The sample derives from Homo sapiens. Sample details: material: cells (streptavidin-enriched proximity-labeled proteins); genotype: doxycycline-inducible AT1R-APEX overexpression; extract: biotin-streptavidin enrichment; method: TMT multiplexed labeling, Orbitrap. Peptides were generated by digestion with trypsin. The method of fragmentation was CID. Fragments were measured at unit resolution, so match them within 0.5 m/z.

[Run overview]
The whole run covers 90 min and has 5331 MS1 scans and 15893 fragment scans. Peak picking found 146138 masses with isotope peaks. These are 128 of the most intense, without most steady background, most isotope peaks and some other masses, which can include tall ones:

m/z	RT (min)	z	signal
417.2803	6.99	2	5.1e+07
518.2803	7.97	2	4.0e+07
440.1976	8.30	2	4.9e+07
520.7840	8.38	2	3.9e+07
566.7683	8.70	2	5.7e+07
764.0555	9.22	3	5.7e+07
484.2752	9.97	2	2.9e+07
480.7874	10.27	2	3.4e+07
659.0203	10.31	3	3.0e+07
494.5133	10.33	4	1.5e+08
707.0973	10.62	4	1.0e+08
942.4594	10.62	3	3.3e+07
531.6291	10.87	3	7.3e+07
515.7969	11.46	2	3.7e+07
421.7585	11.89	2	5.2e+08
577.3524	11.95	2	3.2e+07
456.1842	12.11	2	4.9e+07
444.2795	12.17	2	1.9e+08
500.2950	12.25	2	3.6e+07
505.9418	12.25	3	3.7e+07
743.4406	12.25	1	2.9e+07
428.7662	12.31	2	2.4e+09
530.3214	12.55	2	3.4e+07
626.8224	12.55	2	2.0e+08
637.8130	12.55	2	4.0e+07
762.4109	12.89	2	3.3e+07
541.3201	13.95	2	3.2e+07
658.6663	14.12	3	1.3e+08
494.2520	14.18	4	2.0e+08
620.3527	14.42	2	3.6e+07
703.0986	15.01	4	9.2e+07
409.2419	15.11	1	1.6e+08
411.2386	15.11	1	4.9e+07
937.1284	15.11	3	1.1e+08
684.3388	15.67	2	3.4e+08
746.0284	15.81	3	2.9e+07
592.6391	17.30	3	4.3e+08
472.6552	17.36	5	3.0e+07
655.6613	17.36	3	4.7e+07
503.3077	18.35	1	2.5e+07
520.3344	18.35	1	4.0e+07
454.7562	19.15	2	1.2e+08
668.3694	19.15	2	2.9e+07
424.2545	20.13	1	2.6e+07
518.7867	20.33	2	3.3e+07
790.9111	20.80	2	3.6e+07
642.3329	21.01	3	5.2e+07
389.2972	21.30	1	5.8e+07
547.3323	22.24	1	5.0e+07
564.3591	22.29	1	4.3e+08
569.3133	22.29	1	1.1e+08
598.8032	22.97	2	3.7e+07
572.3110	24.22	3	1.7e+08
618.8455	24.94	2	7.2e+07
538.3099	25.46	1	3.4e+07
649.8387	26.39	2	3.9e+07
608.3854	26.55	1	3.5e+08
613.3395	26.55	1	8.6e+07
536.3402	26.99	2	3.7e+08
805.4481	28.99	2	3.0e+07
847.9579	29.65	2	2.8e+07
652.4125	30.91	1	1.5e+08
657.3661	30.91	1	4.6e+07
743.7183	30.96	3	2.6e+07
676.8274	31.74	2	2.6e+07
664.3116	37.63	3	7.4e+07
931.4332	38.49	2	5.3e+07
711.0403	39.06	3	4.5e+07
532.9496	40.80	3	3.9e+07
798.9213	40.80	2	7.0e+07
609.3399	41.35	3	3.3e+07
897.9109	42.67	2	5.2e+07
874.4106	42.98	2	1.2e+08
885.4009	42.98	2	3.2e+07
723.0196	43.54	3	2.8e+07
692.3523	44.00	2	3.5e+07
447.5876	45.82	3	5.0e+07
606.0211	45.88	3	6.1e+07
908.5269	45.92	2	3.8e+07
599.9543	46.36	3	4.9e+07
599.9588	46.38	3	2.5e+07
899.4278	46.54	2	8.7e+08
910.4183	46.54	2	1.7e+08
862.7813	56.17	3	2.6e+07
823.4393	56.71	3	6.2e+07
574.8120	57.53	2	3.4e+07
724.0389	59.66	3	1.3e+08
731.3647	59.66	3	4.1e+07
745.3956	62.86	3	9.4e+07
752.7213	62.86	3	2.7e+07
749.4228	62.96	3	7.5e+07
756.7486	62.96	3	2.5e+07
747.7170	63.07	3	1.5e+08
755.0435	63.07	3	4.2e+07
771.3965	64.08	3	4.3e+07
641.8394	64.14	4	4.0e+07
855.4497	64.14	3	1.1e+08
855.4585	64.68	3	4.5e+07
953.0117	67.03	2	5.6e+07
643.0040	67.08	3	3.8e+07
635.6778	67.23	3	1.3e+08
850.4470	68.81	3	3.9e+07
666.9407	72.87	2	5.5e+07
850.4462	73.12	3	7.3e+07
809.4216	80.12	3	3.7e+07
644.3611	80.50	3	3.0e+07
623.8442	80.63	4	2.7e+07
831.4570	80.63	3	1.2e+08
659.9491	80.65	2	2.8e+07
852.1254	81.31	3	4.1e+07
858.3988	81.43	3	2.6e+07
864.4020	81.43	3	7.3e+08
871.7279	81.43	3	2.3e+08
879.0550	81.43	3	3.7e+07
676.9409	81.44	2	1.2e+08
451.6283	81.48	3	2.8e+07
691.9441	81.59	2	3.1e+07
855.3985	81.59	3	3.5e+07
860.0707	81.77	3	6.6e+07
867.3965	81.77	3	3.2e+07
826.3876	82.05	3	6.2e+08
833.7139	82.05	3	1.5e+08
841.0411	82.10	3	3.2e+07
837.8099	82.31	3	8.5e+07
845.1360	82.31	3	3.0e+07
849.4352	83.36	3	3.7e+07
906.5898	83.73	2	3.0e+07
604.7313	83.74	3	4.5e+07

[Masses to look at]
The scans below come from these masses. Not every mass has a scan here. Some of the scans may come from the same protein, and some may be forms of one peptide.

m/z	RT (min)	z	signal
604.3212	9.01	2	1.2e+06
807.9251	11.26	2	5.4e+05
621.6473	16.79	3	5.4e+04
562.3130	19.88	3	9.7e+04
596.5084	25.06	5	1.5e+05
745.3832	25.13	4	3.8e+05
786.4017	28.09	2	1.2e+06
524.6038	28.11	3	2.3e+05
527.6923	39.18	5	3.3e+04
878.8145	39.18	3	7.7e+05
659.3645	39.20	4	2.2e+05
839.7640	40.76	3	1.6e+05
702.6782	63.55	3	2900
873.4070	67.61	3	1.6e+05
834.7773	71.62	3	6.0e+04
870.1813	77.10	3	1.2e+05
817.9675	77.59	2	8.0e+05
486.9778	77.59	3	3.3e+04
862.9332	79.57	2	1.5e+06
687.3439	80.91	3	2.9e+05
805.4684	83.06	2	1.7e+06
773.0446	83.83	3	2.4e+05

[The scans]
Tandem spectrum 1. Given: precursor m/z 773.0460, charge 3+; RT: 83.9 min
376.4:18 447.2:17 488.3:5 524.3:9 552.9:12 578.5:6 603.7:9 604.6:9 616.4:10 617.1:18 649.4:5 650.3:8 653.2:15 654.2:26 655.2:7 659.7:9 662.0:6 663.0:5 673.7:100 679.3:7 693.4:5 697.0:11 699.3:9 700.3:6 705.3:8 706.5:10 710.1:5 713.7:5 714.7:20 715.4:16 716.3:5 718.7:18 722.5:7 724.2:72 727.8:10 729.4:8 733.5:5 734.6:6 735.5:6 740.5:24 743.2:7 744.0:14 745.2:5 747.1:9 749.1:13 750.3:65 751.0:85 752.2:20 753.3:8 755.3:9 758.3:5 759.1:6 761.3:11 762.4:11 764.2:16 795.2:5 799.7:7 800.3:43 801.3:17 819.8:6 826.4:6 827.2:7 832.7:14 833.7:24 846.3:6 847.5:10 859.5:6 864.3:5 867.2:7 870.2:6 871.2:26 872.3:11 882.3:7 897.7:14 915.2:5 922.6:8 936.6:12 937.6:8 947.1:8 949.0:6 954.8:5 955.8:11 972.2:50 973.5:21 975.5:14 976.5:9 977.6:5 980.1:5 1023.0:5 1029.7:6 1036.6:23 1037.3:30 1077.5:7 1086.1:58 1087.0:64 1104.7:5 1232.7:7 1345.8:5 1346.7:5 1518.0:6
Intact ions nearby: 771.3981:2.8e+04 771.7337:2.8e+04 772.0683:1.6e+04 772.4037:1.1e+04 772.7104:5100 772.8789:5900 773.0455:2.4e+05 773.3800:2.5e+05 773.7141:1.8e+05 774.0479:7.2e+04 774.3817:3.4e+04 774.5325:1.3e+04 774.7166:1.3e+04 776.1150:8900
Rank 1: [TMT6plex]-VGTDMLEEQITAFEDYVQ (90%)
Peak assignments: b10^2 at 673.7, b11^2 at 724.2, b12-H2O^2 at 750.3, b17^2 at 1086.1, y8 at 972.2, y6 at 800.3, y7 at 871.2, b16^2 at 1036.6, b11-H2O^2 at 714.7, b9^2 at 617.1, y6 iso1 at 801.3, y5 at 653.2, b7 at 975.5, b13^2 at 832.7, b14^2 at 897.7, y7 iso1 at 872.3, b7 iso1 at 976.5, y4 at 524.3, a5 at 705.3, b6 at 846.3, b15^2 at 954.8

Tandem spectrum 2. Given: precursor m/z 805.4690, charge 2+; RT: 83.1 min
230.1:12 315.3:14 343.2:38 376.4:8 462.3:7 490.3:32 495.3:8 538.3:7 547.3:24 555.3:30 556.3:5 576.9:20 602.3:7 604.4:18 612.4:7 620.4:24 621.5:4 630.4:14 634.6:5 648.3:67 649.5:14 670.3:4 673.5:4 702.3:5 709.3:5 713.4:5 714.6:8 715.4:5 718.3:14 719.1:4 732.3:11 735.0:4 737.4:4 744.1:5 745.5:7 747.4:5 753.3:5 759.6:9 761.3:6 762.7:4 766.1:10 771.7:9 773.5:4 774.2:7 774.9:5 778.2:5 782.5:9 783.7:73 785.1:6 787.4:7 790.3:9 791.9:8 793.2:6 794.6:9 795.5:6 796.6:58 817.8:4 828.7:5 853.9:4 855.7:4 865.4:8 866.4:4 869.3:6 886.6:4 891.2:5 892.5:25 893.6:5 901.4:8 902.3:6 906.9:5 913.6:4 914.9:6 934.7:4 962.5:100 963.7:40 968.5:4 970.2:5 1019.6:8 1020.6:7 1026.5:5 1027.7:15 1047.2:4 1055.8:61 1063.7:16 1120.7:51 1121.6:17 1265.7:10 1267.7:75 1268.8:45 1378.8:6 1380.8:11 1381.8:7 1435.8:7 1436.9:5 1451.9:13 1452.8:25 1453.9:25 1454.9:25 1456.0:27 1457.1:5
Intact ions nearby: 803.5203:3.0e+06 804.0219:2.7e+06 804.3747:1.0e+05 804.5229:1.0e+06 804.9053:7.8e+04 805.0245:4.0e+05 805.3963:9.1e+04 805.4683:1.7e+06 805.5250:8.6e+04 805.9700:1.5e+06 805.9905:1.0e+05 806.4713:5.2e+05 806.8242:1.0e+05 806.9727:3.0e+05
Rank 1: [TMT6plex]-LFGTPFYPLIGR (99%)
Peak assignments: y8 at 962.5, y11 at 1267.7, b4 at 648.3, b7 at 1055.8, p-H2O^2 at 796.6, y10 at 1120.7, y11 iso1 at 1268.8, y8 iso1 at 963.7, b1 at 343.2, b2 at 490.3, y5 at 555.3, b6 at 892.5, b3 at 547.3, a4 at 620.4, y10 iso1 at 1121.6, y9 at 1063.7, y6 at 718.3, b4-H2O at 630.4, a1 at 315.3, b4 iso1 at 649.5, b9 at 1265.7, y7 at 865.4, a2 at 462.3, y5-NH3 at 538.3, b11 at 1435.8, b5 at 745.5, b10 at 1378.8, y5 iso1 at 556.3, b6 iso1 at 893.6, b11 iso1 at 1436.9, y7 iso1 at 866.4

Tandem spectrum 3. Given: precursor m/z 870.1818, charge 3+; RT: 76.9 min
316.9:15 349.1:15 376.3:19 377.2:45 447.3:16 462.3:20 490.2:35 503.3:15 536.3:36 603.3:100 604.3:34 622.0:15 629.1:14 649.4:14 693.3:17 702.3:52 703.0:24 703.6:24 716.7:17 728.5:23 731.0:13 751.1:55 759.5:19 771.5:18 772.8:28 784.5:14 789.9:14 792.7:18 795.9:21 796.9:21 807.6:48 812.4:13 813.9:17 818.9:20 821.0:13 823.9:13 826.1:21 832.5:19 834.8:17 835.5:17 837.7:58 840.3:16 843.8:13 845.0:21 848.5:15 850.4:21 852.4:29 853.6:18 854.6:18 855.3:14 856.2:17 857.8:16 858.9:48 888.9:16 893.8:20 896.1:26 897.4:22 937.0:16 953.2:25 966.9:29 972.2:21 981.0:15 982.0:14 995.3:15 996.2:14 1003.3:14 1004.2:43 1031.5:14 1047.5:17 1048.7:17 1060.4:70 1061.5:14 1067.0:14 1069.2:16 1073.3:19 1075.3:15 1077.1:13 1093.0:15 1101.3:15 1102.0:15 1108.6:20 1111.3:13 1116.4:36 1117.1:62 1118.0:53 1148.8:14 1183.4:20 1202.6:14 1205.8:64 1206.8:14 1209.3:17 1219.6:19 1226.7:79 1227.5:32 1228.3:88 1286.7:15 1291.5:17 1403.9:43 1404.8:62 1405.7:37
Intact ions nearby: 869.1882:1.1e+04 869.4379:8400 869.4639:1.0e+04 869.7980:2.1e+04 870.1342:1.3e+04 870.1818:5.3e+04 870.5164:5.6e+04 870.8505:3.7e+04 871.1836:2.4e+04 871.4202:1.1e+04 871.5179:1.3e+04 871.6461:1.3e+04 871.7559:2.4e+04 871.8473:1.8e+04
Rank 1: [TMT6plex]-FILTSGK[TMT6plex]PPTIVC[Carbamidomethyl]SIC[Carbamidomethyl]K[TMT6plex] (99%)
Peak assignments: b3 or b7^2 at 603.3, y15^2 at 1060.4, b7 at 1205.8, b16^2 or y16^2 at 1117.1, b10^2 at 751.1, y10^2 at 702.3, b11^2 at 807.6, b1 at 377.2, y10 at 1403.9, y2 at 536.3, b2 at 490.2, y13^2 at 953.2, y7 at 1108.6, a2 at 462.3, y1 at 376.3, b13^2 at 937.0, b6 at 848.5, y3 at 649.4, b7 iso1 at 1206.8

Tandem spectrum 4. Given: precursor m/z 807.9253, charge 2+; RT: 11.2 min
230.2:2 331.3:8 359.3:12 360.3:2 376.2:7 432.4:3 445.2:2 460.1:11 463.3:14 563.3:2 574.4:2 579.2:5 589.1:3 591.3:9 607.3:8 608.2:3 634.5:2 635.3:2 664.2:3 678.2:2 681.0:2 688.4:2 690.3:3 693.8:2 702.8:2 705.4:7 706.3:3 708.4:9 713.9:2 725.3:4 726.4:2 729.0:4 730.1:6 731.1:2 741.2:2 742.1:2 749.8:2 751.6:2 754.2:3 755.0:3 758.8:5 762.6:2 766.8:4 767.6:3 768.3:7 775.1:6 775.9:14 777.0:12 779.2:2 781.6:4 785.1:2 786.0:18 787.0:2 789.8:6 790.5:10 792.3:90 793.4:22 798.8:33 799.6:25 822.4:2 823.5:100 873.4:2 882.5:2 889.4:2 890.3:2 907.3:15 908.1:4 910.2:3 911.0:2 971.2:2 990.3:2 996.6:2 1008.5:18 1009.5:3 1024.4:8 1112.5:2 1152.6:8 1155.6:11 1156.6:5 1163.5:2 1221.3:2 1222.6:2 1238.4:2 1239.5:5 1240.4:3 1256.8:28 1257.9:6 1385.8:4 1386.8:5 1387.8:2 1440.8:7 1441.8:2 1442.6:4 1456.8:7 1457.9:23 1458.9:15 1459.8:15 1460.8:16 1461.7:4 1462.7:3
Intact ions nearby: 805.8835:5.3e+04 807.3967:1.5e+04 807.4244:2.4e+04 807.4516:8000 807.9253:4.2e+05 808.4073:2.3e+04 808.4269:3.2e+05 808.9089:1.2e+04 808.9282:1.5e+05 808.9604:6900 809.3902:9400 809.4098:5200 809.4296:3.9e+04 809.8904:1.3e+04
Rank 1: [TMT6plex]-ETFTDSNQSK[TMT6plex] (99%)
Peak assignments: b5 at 823.5, y5 at 792.3, p-H2O^2 at 798.8, y9 at 1256.8, y5 iso1 at 793.4, y7 at 1008.5, y6 at 907.3, y2 at 463.3, b1 at 359.3, b2 at 460.1, y8 at 1155.6, y3 at 591.3, b4 at 708.4, b3 at 607.3, b7 at 1024.4, a1 at 331.3, b8 at 1152.6, y1 at 376.2, y4 at 705.4, y9 iso1 at 1257.9, a3 at 579.2, y8 iso1 at 1156.6, y6 iso1 at 908.1, a2 at 432.4, y7 iso1 at 1009.5, y4 iso1 at 706.3, b4-H2O at 690.3, b3 iso1 at 608.2, y6-H2O at 889.4, b1 iso1 at 360.3

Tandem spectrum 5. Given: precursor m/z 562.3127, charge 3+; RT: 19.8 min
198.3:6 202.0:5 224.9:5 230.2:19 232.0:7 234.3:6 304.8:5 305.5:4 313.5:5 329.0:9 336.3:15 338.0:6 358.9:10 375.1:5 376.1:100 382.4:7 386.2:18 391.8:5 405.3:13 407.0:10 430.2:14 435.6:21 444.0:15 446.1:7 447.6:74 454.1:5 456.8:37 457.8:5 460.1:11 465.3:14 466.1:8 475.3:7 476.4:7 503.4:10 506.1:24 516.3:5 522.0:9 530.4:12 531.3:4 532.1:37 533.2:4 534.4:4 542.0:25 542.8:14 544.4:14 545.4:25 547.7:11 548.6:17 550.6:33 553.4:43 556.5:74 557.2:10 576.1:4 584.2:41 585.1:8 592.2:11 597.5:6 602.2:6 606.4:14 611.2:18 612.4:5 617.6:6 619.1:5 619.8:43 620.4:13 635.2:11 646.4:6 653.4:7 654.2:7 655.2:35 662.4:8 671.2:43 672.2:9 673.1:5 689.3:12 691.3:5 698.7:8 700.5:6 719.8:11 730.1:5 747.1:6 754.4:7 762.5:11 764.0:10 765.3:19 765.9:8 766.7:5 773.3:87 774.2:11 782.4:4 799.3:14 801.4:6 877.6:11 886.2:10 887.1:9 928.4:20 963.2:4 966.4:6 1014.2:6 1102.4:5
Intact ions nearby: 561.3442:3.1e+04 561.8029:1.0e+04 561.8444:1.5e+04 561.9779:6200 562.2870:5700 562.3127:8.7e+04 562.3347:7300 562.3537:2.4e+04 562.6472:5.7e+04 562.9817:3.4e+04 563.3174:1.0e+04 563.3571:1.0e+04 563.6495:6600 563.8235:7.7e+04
Rank 1: [TMT6plex]-DDALELQSHAK[TMT6plex] (99%)
Peak assignments: y1 at 376.1, b5 at 773.3, p-H2O^3 at 556.5, y10^3 or y6-H2O^2 at 447.6, y4 at 671.2, b9^2 at 619.8, y3 at 584.2, y6^2 at 456.8, b10^2 at 655.2, y4^2 at 336.3, y2-NH3 at 430.2, y5 at 799.3, b2 at 460.1, b5 iso1 at 774.2, b6 at 886.2, y4 iso1 at 672.2, y3 iso1 at 585.1

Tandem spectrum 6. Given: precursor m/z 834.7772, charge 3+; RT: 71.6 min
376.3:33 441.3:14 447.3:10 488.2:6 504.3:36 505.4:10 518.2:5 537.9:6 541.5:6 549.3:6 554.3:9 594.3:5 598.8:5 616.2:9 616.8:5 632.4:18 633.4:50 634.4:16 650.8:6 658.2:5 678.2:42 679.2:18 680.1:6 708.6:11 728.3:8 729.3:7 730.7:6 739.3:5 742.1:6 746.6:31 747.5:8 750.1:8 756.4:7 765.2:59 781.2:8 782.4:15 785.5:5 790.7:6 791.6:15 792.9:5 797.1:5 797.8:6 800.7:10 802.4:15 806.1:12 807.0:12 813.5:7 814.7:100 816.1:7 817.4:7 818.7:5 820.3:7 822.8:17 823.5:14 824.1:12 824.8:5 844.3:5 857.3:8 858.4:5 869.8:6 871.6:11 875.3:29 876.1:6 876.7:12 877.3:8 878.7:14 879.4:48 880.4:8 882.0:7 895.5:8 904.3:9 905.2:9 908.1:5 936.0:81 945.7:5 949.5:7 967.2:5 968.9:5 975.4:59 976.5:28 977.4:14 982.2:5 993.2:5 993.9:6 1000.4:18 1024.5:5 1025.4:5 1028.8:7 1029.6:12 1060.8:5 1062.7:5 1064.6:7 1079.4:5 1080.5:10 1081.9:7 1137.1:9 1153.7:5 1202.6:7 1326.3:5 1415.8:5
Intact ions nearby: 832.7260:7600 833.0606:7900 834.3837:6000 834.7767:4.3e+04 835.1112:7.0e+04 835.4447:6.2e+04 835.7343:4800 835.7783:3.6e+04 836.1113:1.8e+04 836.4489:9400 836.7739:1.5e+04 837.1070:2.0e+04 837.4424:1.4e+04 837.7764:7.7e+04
Rank 1: [TMT6plex]-STMEPEAPDLDLVEIEQK[TMT6plex] (99%)
Peak assignments: b13^2 at 814.7, b15^2 at 936.0, b12^2 at 765.2, b7 at 975.4, y3 at 633.4, b4 at 678.2, y2 at 504.3, y1 at 376.3, y4 at 746.6, y5 at 875.3, b7 iso1 at 976.5, b4 iso1 at 679.2, b16^2 at 1000.4, y3 iso1 at 634.4, b14^2 at 878.7, b11^2 at 708.6, y2 iso1 at 505.4, b6 at 904.3, y4 iso1 at 747.5, y8 at 1202.6, b10^2 at 650.8, b3 at 549.3, b11 at 1415.8, b9^2 at 594.3

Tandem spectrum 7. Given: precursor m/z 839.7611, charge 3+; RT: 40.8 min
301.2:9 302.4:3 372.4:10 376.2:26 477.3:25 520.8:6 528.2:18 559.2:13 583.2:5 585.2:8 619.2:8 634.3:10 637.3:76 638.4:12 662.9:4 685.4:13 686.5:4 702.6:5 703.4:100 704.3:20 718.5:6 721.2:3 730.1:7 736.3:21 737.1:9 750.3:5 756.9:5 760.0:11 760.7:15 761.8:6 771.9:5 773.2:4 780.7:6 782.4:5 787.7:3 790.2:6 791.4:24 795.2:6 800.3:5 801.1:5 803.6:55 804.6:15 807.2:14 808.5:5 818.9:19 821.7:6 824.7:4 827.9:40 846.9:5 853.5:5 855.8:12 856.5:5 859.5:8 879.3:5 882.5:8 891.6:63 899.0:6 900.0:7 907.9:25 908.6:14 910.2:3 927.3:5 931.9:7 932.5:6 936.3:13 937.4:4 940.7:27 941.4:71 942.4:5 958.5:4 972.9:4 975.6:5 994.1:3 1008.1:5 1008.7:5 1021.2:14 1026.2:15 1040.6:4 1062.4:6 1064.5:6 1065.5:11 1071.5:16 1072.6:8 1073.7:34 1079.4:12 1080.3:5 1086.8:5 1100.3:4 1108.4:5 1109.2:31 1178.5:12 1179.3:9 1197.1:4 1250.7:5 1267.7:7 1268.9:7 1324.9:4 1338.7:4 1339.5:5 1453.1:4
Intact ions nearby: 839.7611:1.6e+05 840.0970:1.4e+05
Rank 1: [TMT6plex]-SLEGSPPPC[Carbamidomethyl]LGQEEAVC[Carbamidomethyl]TK[TMT6plex] (99%)
Peak assignments: b5 at 703.4, y3 at 637.3, b16^2 at 941.4, b15^2 at 891.6, y1 at 376.2, y2 at 477.3, y14^2 at 907.9, b13^2 at 791.4, y4 at 736.3, b5 iso1 at 704.3, b18^2 at 1071.5, b17^2 at 1021.2, y6 at 936.3, b5-H2O at 685.4, b3 at 559.2, y3 iso1 at 638.4, b14^2 at 855.8, y7 at 1065.5, b10^2 at 634.3, y13^2 at 859.5, b10 at 1267.7, b6 at 800.3, y9 at 1250.7, b11^2 at 662.9, y6 iso1 at 937.4, b5-H2O iso1 at 686.5

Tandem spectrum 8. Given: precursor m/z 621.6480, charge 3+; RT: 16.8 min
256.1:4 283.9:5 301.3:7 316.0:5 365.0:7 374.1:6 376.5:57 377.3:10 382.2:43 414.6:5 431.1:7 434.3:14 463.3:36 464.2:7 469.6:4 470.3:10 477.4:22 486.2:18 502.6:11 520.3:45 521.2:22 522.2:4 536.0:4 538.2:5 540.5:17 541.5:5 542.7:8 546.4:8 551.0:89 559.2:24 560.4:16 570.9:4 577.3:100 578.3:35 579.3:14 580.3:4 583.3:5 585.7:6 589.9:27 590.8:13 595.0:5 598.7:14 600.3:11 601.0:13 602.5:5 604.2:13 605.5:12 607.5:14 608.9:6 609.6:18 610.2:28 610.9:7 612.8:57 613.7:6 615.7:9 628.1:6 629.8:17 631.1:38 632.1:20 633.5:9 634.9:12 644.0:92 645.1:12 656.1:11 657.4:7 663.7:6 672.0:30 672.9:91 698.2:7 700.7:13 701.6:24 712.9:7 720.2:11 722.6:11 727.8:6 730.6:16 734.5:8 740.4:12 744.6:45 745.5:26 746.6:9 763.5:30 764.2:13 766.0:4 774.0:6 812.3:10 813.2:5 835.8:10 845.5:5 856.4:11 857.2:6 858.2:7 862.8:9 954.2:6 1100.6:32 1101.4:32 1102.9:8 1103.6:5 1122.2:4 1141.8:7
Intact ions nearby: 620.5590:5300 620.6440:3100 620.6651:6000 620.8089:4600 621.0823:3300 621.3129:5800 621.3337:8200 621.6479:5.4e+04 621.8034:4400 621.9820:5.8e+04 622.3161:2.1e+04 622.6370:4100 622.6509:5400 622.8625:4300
Rank 1: [TMT6plex]-AGGSEPQDEWGGSK[TMT6plex] (99%)
Peak assignments: y4 at 577.3, b10^2 at 644.0, b9^2 at 551.0, y1 at 376.5, b13^2 at 744.6, y3 at 520.3, y5^2 at 382.2, b5 at 631.1, y2 at 463.3, y4 iso1 at 578.3, b9 at 1100.6, y5 at 763.5, b8-H2O^2 at 477.4, b5 iso1 at 632.1, b8^2 at 486.2, b12^2 at 700.7, b10-H2O^2 at 634.9, b7 at 856.4, y1 iso1 at 377.3, p-H2O^3 at 615.7, y2 iso1 at 464.2, b1 at 301.3

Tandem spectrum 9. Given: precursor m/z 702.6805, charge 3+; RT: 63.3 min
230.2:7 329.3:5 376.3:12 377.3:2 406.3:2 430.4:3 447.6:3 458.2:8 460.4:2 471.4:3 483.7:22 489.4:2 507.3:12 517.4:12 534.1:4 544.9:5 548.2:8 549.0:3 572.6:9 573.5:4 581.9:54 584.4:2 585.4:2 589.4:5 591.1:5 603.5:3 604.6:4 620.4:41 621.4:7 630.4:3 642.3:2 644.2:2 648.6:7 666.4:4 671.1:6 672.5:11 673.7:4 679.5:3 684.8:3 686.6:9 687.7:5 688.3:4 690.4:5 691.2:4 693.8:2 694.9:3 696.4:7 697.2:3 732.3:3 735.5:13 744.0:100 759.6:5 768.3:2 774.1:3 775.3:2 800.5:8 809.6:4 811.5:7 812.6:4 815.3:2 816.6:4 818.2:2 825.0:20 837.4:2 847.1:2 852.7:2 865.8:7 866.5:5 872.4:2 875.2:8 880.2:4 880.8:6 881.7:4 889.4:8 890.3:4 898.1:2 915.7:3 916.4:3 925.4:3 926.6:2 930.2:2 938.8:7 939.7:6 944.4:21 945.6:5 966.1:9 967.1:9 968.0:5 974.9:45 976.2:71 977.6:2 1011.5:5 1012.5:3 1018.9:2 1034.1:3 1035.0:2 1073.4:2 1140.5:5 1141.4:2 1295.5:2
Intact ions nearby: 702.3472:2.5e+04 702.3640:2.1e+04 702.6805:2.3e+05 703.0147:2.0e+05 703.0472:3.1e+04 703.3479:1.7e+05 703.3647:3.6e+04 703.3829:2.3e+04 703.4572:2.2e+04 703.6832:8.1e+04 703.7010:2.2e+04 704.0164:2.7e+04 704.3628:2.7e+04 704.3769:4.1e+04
Rank 1: [TMT6plex]-VENC[Carbamidomethyl]PDELYDIMK[TMT6plex] and a sodium ion in place of a proton (+21.982 Da), position not fixed by the fragments (90%)
Peak assignments: b10^2 at 744.0, y3 at 620.4, b6^2 at 483.7, y11^2 at 825.0, y4 at 735.5, y1 at 376.3, y2 at 507.3, b9^2 at 686.6, b2 at 458.2, y12^2 at 889.4, y3 iso1 at 621.4, y7 at 1140.5, y6 at 1011.5, b1 at 329.3, b4 at 732.3, y6 iso1 at 1012.5, y1 iso1 at 377.3, y7 iso1 at 1141.4

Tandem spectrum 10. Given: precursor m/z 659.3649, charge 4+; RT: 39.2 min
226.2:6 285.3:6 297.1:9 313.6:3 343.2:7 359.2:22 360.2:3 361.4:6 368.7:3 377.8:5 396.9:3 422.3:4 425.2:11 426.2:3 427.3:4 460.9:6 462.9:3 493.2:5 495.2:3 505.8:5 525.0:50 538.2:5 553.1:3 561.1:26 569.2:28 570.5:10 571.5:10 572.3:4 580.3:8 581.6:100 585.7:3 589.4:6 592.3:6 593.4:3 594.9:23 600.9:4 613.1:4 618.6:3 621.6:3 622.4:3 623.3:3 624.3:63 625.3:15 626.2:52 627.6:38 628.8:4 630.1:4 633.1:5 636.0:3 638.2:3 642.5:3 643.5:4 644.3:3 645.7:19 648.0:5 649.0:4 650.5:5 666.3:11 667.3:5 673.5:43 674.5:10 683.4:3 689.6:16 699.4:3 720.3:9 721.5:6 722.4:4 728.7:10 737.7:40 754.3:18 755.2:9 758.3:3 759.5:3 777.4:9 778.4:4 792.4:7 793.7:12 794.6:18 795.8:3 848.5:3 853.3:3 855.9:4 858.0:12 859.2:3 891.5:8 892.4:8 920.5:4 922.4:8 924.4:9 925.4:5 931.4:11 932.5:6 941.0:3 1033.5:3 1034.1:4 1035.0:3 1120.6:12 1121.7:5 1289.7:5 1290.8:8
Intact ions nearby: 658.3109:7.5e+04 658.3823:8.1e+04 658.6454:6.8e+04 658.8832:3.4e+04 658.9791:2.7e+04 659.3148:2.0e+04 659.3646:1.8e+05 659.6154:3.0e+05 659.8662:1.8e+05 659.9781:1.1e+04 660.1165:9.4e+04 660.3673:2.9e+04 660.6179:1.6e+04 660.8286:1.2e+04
Rank 1: [TMT6plex]-EPPAPAQQLQPQPVAVQGPEPAR (99%)
Peak assignments: b9^2 at 581.6, b4 at 624.3, y6 at 626.2, y13^2 at 673.5, y14^2 at 737.7, y5 at 569.2, y11^2 at 561.1, b1 at 359.2, y7 at 754.3, b4 iso1 at 625.3, y16^2 at 858.0, y11 at 1120.6, y7 iso1 at 755.2, y9 at 924.4, b15^2 at 891.5, y3 at 343.2, b6 at 792.4, y11 iso1 at 1121.7, y9 iso1 at 925.4, b10 at 1289.7, b7 at 920.5, b14^2 at 855.9, b1 iso1 at 360.2, b16^2 at 941.0

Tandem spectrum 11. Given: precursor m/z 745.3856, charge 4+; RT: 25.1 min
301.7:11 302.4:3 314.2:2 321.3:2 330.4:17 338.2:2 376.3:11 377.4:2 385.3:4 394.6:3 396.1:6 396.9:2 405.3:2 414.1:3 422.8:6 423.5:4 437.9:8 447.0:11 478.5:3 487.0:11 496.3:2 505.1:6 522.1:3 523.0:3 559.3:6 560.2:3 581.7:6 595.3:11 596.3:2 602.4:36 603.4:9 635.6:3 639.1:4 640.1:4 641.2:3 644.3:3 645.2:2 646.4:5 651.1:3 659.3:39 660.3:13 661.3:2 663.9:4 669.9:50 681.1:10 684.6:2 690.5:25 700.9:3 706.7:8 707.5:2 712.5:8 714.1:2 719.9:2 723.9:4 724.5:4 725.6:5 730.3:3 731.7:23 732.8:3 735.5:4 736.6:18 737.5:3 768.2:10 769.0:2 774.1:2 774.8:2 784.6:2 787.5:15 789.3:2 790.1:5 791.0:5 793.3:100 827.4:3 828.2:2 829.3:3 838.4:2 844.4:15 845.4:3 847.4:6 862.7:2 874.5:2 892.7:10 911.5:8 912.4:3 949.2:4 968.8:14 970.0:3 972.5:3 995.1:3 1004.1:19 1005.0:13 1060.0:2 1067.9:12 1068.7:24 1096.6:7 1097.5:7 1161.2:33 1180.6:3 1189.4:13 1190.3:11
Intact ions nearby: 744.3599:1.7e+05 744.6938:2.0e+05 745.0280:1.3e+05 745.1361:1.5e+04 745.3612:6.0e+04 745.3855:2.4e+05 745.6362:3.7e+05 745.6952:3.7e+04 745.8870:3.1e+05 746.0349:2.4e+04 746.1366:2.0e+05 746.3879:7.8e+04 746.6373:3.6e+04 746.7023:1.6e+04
Rank 1: [TMT6plex]-EHVPVTPQC[Carbamidomethyl]TLSDQNAQGQGPEK[TMT6plex] (99%)
Peak assignments: y4 at 659.3, y3 at 602.4, b16^2 at 1004.1, y4^2 at 330.4, y5 at 787.5, y6 at 844.4, b15^2 at 968.8, b20^2 at 1189.4, y4 iso1 at 660.3, b17^2 at 1067.9, y1 at 376.3, b3 at 595.3, y3^2 at 301.7, b6^2 at 447.0, y7^2 at 487.0, b6 at 892.7, y3 iso1 at 603.4, y6 iso1 at 845.4, y11^2 at 700.9, y7 at 972.5, b3 iso1 at 596.3, b2 at 496.3, y1 iso1 at 377.4

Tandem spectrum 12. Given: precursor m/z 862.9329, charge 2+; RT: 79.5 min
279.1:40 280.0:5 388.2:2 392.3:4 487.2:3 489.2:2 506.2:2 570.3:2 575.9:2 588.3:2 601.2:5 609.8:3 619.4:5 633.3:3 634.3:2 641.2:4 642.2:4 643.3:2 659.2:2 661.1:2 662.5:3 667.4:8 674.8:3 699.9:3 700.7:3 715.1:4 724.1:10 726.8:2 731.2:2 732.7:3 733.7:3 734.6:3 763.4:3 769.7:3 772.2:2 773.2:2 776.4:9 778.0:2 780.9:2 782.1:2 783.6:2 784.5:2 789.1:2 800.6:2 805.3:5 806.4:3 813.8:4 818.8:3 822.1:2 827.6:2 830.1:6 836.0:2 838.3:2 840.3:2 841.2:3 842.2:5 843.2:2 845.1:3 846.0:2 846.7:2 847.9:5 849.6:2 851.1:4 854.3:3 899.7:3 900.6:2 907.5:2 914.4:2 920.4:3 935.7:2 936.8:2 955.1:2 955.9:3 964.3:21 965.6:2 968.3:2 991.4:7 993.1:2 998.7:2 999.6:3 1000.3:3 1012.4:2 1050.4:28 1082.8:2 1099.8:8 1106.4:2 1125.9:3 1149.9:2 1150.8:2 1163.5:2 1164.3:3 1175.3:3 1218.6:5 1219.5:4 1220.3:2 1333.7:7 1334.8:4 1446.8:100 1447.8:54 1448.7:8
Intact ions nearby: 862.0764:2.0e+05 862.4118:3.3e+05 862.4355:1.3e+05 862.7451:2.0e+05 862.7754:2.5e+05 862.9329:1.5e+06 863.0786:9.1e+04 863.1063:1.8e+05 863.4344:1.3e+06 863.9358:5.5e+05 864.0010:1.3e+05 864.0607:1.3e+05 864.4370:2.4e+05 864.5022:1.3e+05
Rank 1: [TMT6plex]-FEIGEGENLDLPY (99%)
Peak assignments: b11 at 1446.8, b11 iso1 at 1447.8, y2 at 279.1, b10 at 1333.7, b7 at 991.4, b9 at 1218.6, b3 at 619.4, b5 at 805.3, y3 at 392.3, b10 iso1 at 1334.8, y8 at 920.4, b5 iso1 at 806.4, b2 at 506.2, y10 at 1106.4

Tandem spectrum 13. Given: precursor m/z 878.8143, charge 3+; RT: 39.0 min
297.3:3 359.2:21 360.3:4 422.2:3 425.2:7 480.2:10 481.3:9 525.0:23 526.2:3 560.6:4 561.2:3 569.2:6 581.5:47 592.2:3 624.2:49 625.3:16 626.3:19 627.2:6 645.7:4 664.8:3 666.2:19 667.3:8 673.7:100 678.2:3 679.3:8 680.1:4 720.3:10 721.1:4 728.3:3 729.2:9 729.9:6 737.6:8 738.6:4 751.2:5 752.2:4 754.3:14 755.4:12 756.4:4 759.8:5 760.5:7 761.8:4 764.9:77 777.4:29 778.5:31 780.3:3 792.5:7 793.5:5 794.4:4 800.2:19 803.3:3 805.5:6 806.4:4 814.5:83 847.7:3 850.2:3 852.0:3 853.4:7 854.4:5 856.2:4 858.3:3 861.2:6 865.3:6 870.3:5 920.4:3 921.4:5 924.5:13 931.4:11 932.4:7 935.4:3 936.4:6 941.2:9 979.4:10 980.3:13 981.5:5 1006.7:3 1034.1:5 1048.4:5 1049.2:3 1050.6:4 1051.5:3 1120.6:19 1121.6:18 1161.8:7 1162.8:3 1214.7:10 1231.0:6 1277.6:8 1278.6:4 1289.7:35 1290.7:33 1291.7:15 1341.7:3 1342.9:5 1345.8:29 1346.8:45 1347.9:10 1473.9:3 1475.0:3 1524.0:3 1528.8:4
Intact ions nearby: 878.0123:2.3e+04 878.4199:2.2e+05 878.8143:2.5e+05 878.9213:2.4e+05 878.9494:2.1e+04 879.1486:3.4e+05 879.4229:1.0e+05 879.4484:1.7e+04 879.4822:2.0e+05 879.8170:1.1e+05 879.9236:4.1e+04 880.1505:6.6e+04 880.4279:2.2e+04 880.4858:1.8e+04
The same neutral mass as scan 10, at another charge and at about the same time. Recurring here: that scan's b10, b16^2, y6, y7, y9, y11, y13^2 and y14^2.
Rank 1: [TMT6plex]-EPPAPAQQLQPQPVAVQGPEPAR (99%)
Peak assignments: y13^2 at 673.7, b4 at 624.2, b9^2 at 581.5, b10 at 1289.7, b10 iso1 at 1290.7, y13 at 1345.8, b8^2 at 525.0, b1 at 359.2, y11 at 1120.6, y6 at 626.3, b4 iso1 at 625.3, y7 at 754.3, y9 at 924.5, b16^2 at 941.2, y14^2 at 737.6, b9 at 1161.8, b6 at 792.5, y8 at 853.4, y6 iso1 at 627.2, b6 iso1 at 793.5, b1 iso1 at 360.3, b9 iso1 at 1162.8, b7 at 920.4

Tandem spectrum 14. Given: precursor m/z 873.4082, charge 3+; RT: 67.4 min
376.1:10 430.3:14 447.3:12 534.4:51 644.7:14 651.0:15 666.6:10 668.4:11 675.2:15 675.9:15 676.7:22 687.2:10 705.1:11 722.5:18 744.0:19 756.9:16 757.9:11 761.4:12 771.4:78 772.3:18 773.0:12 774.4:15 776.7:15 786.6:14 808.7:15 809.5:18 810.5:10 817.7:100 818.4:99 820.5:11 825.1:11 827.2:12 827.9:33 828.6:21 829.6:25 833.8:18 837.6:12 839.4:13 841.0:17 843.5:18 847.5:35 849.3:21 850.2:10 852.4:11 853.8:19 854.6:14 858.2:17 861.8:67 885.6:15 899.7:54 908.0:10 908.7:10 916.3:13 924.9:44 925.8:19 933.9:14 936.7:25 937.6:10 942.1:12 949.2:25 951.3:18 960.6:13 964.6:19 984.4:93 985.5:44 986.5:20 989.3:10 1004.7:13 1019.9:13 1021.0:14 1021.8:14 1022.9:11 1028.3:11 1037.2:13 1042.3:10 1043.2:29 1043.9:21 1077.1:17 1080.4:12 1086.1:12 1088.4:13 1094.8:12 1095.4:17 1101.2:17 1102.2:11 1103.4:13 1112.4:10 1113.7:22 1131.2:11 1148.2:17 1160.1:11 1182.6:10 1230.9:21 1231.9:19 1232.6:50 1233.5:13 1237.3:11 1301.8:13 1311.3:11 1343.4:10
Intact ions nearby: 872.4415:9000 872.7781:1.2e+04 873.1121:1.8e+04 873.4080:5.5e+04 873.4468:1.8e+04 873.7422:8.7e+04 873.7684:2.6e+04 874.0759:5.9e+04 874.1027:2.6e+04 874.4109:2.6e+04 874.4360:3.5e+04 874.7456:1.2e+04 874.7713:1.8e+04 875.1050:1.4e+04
Rank 1: [TMT6plex]-AEYEFDSPYWDDISDSAK[TMT6plex] with a sodium ion in place of a proton (+21.982 Da); the site is not settled (90%)
Peak assignments: y12^2 at 817.7, b6 at 984.4, y3 at 534.4, b11^2 at 827.9, y14^2 at 949.2, y6 at 849.3, y7 at 964.6, y11^2 at 774.4, b12^2 at 885.6, b2 or y2-NH3 at 430.3, y2 at 447.3, b13^2 at 942.1, y1 at 376.1, b9^2 at 666.6, y6 iso1 at 850.2

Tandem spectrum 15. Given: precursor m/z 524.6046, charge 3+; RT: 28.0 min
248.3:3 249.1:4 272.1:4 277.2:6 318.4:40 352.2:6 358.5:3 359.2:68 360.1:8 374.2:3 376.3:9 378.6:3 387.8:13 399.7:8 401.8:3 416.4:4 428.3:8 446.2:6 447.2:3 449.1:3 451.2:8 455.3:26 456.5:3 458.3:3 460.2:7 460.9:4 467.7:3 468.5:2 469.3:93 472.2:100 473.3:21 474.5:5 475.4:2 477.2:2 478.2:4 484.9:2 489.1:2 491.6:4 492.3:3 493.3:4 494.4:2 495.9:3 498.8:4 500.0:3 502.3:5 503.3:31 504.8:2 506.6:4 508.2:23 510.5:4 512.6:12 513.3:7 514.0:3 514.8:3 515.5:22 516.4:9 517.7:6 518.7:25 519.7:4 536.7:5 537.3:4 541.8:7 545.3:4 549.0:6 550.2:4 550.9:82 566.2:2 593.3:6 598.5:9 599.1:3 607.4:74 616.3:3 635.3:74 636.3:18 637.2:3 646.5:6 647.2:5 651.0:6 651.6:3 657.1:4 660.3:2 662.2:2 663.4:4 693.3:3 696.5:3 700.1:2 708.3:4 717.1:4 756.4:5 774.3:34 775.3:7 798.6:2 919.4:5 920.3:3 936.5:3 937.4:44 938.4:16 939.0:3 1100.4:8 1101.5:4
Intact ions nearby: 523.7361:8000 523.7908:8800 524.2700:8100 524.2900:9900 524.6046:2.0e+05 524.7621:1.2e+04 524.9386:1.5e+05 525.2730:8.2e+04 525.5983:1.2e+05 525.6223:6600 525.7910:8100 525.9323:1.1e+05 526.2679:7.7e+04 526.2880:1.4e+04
Rank 1: [TMT6plex]-SLDN[Deamidated]GGYYISPR (90%)
Peak assignments: y4 at 472.2, b7^2 at 469.3, b8^2 at 550.9, b9^2 at 607.4, y5 at 635.3, y3 at 359.2, b7 at 937.4, y5^2 at 318.4, b6 at 774.3, p-H2O^3 at 518.7, y4 iso1 at 473.3, y5 iso1 at 636.3, b7 iso1 at 938.4, b6^2 at 387.8, b9-H2O^2 at 598.5, y3 iso1 at 360.1, b8 at 1100.4, b6 iso1 at 775.3, b3 at 545.3, y2 at 272.1, b8 iso1 at 1101.5, b4 at 660.3

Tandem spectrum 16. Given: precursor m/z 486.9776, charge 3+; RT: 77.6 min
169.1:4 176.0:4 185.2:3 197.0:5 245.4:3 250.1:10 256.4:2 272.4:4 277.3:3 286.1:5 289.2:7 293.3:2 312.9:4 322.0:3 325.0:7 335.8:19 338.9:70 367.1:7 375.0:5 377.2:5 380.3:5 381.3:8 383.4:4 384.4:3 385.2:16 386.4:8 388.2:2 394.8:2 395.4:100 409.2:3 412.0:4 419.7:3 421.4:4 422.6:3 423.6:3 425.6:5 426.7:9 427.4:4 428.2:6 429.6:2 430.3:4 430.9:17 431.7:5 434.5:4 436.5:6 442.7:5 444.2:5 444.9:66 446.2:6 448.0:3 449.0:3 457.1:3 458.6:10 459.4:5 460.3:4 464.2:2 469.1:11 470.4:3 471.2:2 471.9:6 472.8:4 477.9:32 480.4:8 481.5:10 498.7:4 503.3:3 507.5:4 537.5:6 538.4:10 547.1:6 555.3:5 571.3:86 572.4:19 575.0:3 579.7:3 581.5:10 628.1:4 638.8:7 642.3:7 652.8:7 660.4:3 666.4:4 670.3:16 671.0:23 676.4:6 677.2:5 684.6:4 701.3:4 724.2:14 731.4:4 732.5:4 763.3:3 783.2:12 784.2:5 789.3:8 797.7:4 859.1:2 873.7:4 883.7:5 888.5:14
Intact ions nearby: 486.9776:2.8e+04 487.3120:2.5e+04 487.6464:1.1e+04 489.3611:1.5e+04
Rank 1: [TMT6plex]-HLPVLVWLPR (99%)
Peak assignments: b5^2 at 395.4, y4 at 571.3, b4^2 at 338.9, b6^2 at 444.9, y4 iso1 at 572.4, y5^2 at 335.8, y5 at 670.3, y3 at 385.2, b6 at 888.5, y6 at 783.2, y6 iso1 at 784.2

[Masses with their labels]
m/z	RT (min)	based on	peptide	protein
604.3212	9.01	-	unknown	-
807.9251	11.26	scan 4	[TMT6plex]-ETFTDSNQSK[TMT6plex]	PTPN13
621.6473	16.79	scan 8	[TMT6plex]-AGGSEPQDEWGGSK[TMT6plex]	PPP1R9A
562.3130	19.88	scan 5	[TMT6plex]-DDALELQSHAK[TMT6plex]	AKAP12
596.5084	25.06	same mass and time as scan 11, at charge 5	[TMT6plex]-EHVPVTPQC[Carbamidomethyl]TLSDQNAQGQGPEK[TMT6plex]	PTPN13
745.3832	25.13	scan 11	[TMT6plex]-EHVPVTPQC[Carbamidomethyl]TLSDQNAQGQGPEK[TMT6plex]	PTPN13
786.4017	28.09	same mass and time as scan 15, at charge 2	[TMT6plex]-SLDN[Deamidated]GGYYISPR	LYN
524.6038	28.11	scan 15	[TMT6plex]-SLDN[Deamidated]GGYYISPR	LYN
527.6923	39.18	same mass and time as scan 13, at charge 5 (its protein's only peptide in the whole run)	[TMT6plex]-EPPAPAQQLQPQPVAVQGPEPAR	TMEM165 (rests on one peptide)
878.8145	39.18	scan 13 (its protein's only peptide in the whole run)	[TMT6plex]-EPPAPAQQLQPQPVAVQGPEPAR	TMEM165 (rests on one peptide)
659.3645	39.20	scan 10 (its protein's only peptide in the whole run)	[TMT6plex]-EPPAPAQQLQPQPVAVQGPEPAR	TMEM165 (rests on one peptide)
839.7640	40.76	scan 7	[TMT6plex]-SLEGSPPPC[Carbamidomethyl]LGQEEAVC[Carbamidomethyl]TK[TMT6plex]	AKAP12
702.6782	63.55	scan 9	[TMT6plex]-VENC[Carbamidomethyl]PDELYDIMK[TMT6plex] plus a sodium ion in place of a proton (+21.982 Da), site not determined	LYN
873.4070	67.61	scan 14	[TMT6plex]-AEYEFDSPYWDDISDSAK[TMT6plex] and a sodium ion in place of a proton (+21.982 Da), position not fixed by the fragments	CAMK1 (or a close relative)
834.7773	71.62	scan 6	[TMT6plex]-STMEPEAPDLDLVEIEQK[TMT6plex]	SNX9
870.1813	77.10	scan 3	[TMT6plex]-FILTSGK[TMT6plex]PPTIVC[Carbamidomethyl]SIC[Carbamidomethyl]K[TMT6plex]	TUT4
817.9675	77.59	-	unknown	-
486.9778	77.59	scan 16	[TMT6plex]-HLPVLVWLPR	SLC26A6
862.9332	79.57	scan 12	[TMT6plex]-FEIGEGENLDLPY	FKBP4
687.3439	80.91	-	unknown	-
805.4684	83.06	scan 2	[TMT6plex]-LFGTPFYPLIGR	TUT4
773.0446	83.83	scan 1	[TMT6plex]-VGTDMLEEQITAFEDYVQ	EEF1B2

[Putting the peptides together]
- Scans 2 and 3: 2 peptides of Terminal uridylyltransferase 4 (TUT4, Q5TAX3). These scans cover residues 903-919 and 1261-1272 of its 1644 residues.
- Scans 4 and 11: 2 peptides of Tyrosine-protein phosphatase non-receptor type 13 (PTPN13, Q12923). These scans cover residues 1294-1303 and 1459-1481 of its 2485 residues.
- Scans 5 and 7: 2 peptides of A-kinase anchor protein 12 (AKAP12, Q02952). These scans cover residues 1317-1327 and 1391-1409 of its 1782 residues.
- Scans 9 and 15: 2 peptides of Tyrosine-protein kinase Lyn (LYN, P07948). These scans cover residues 187-198 and 465-477 of its 512 residues.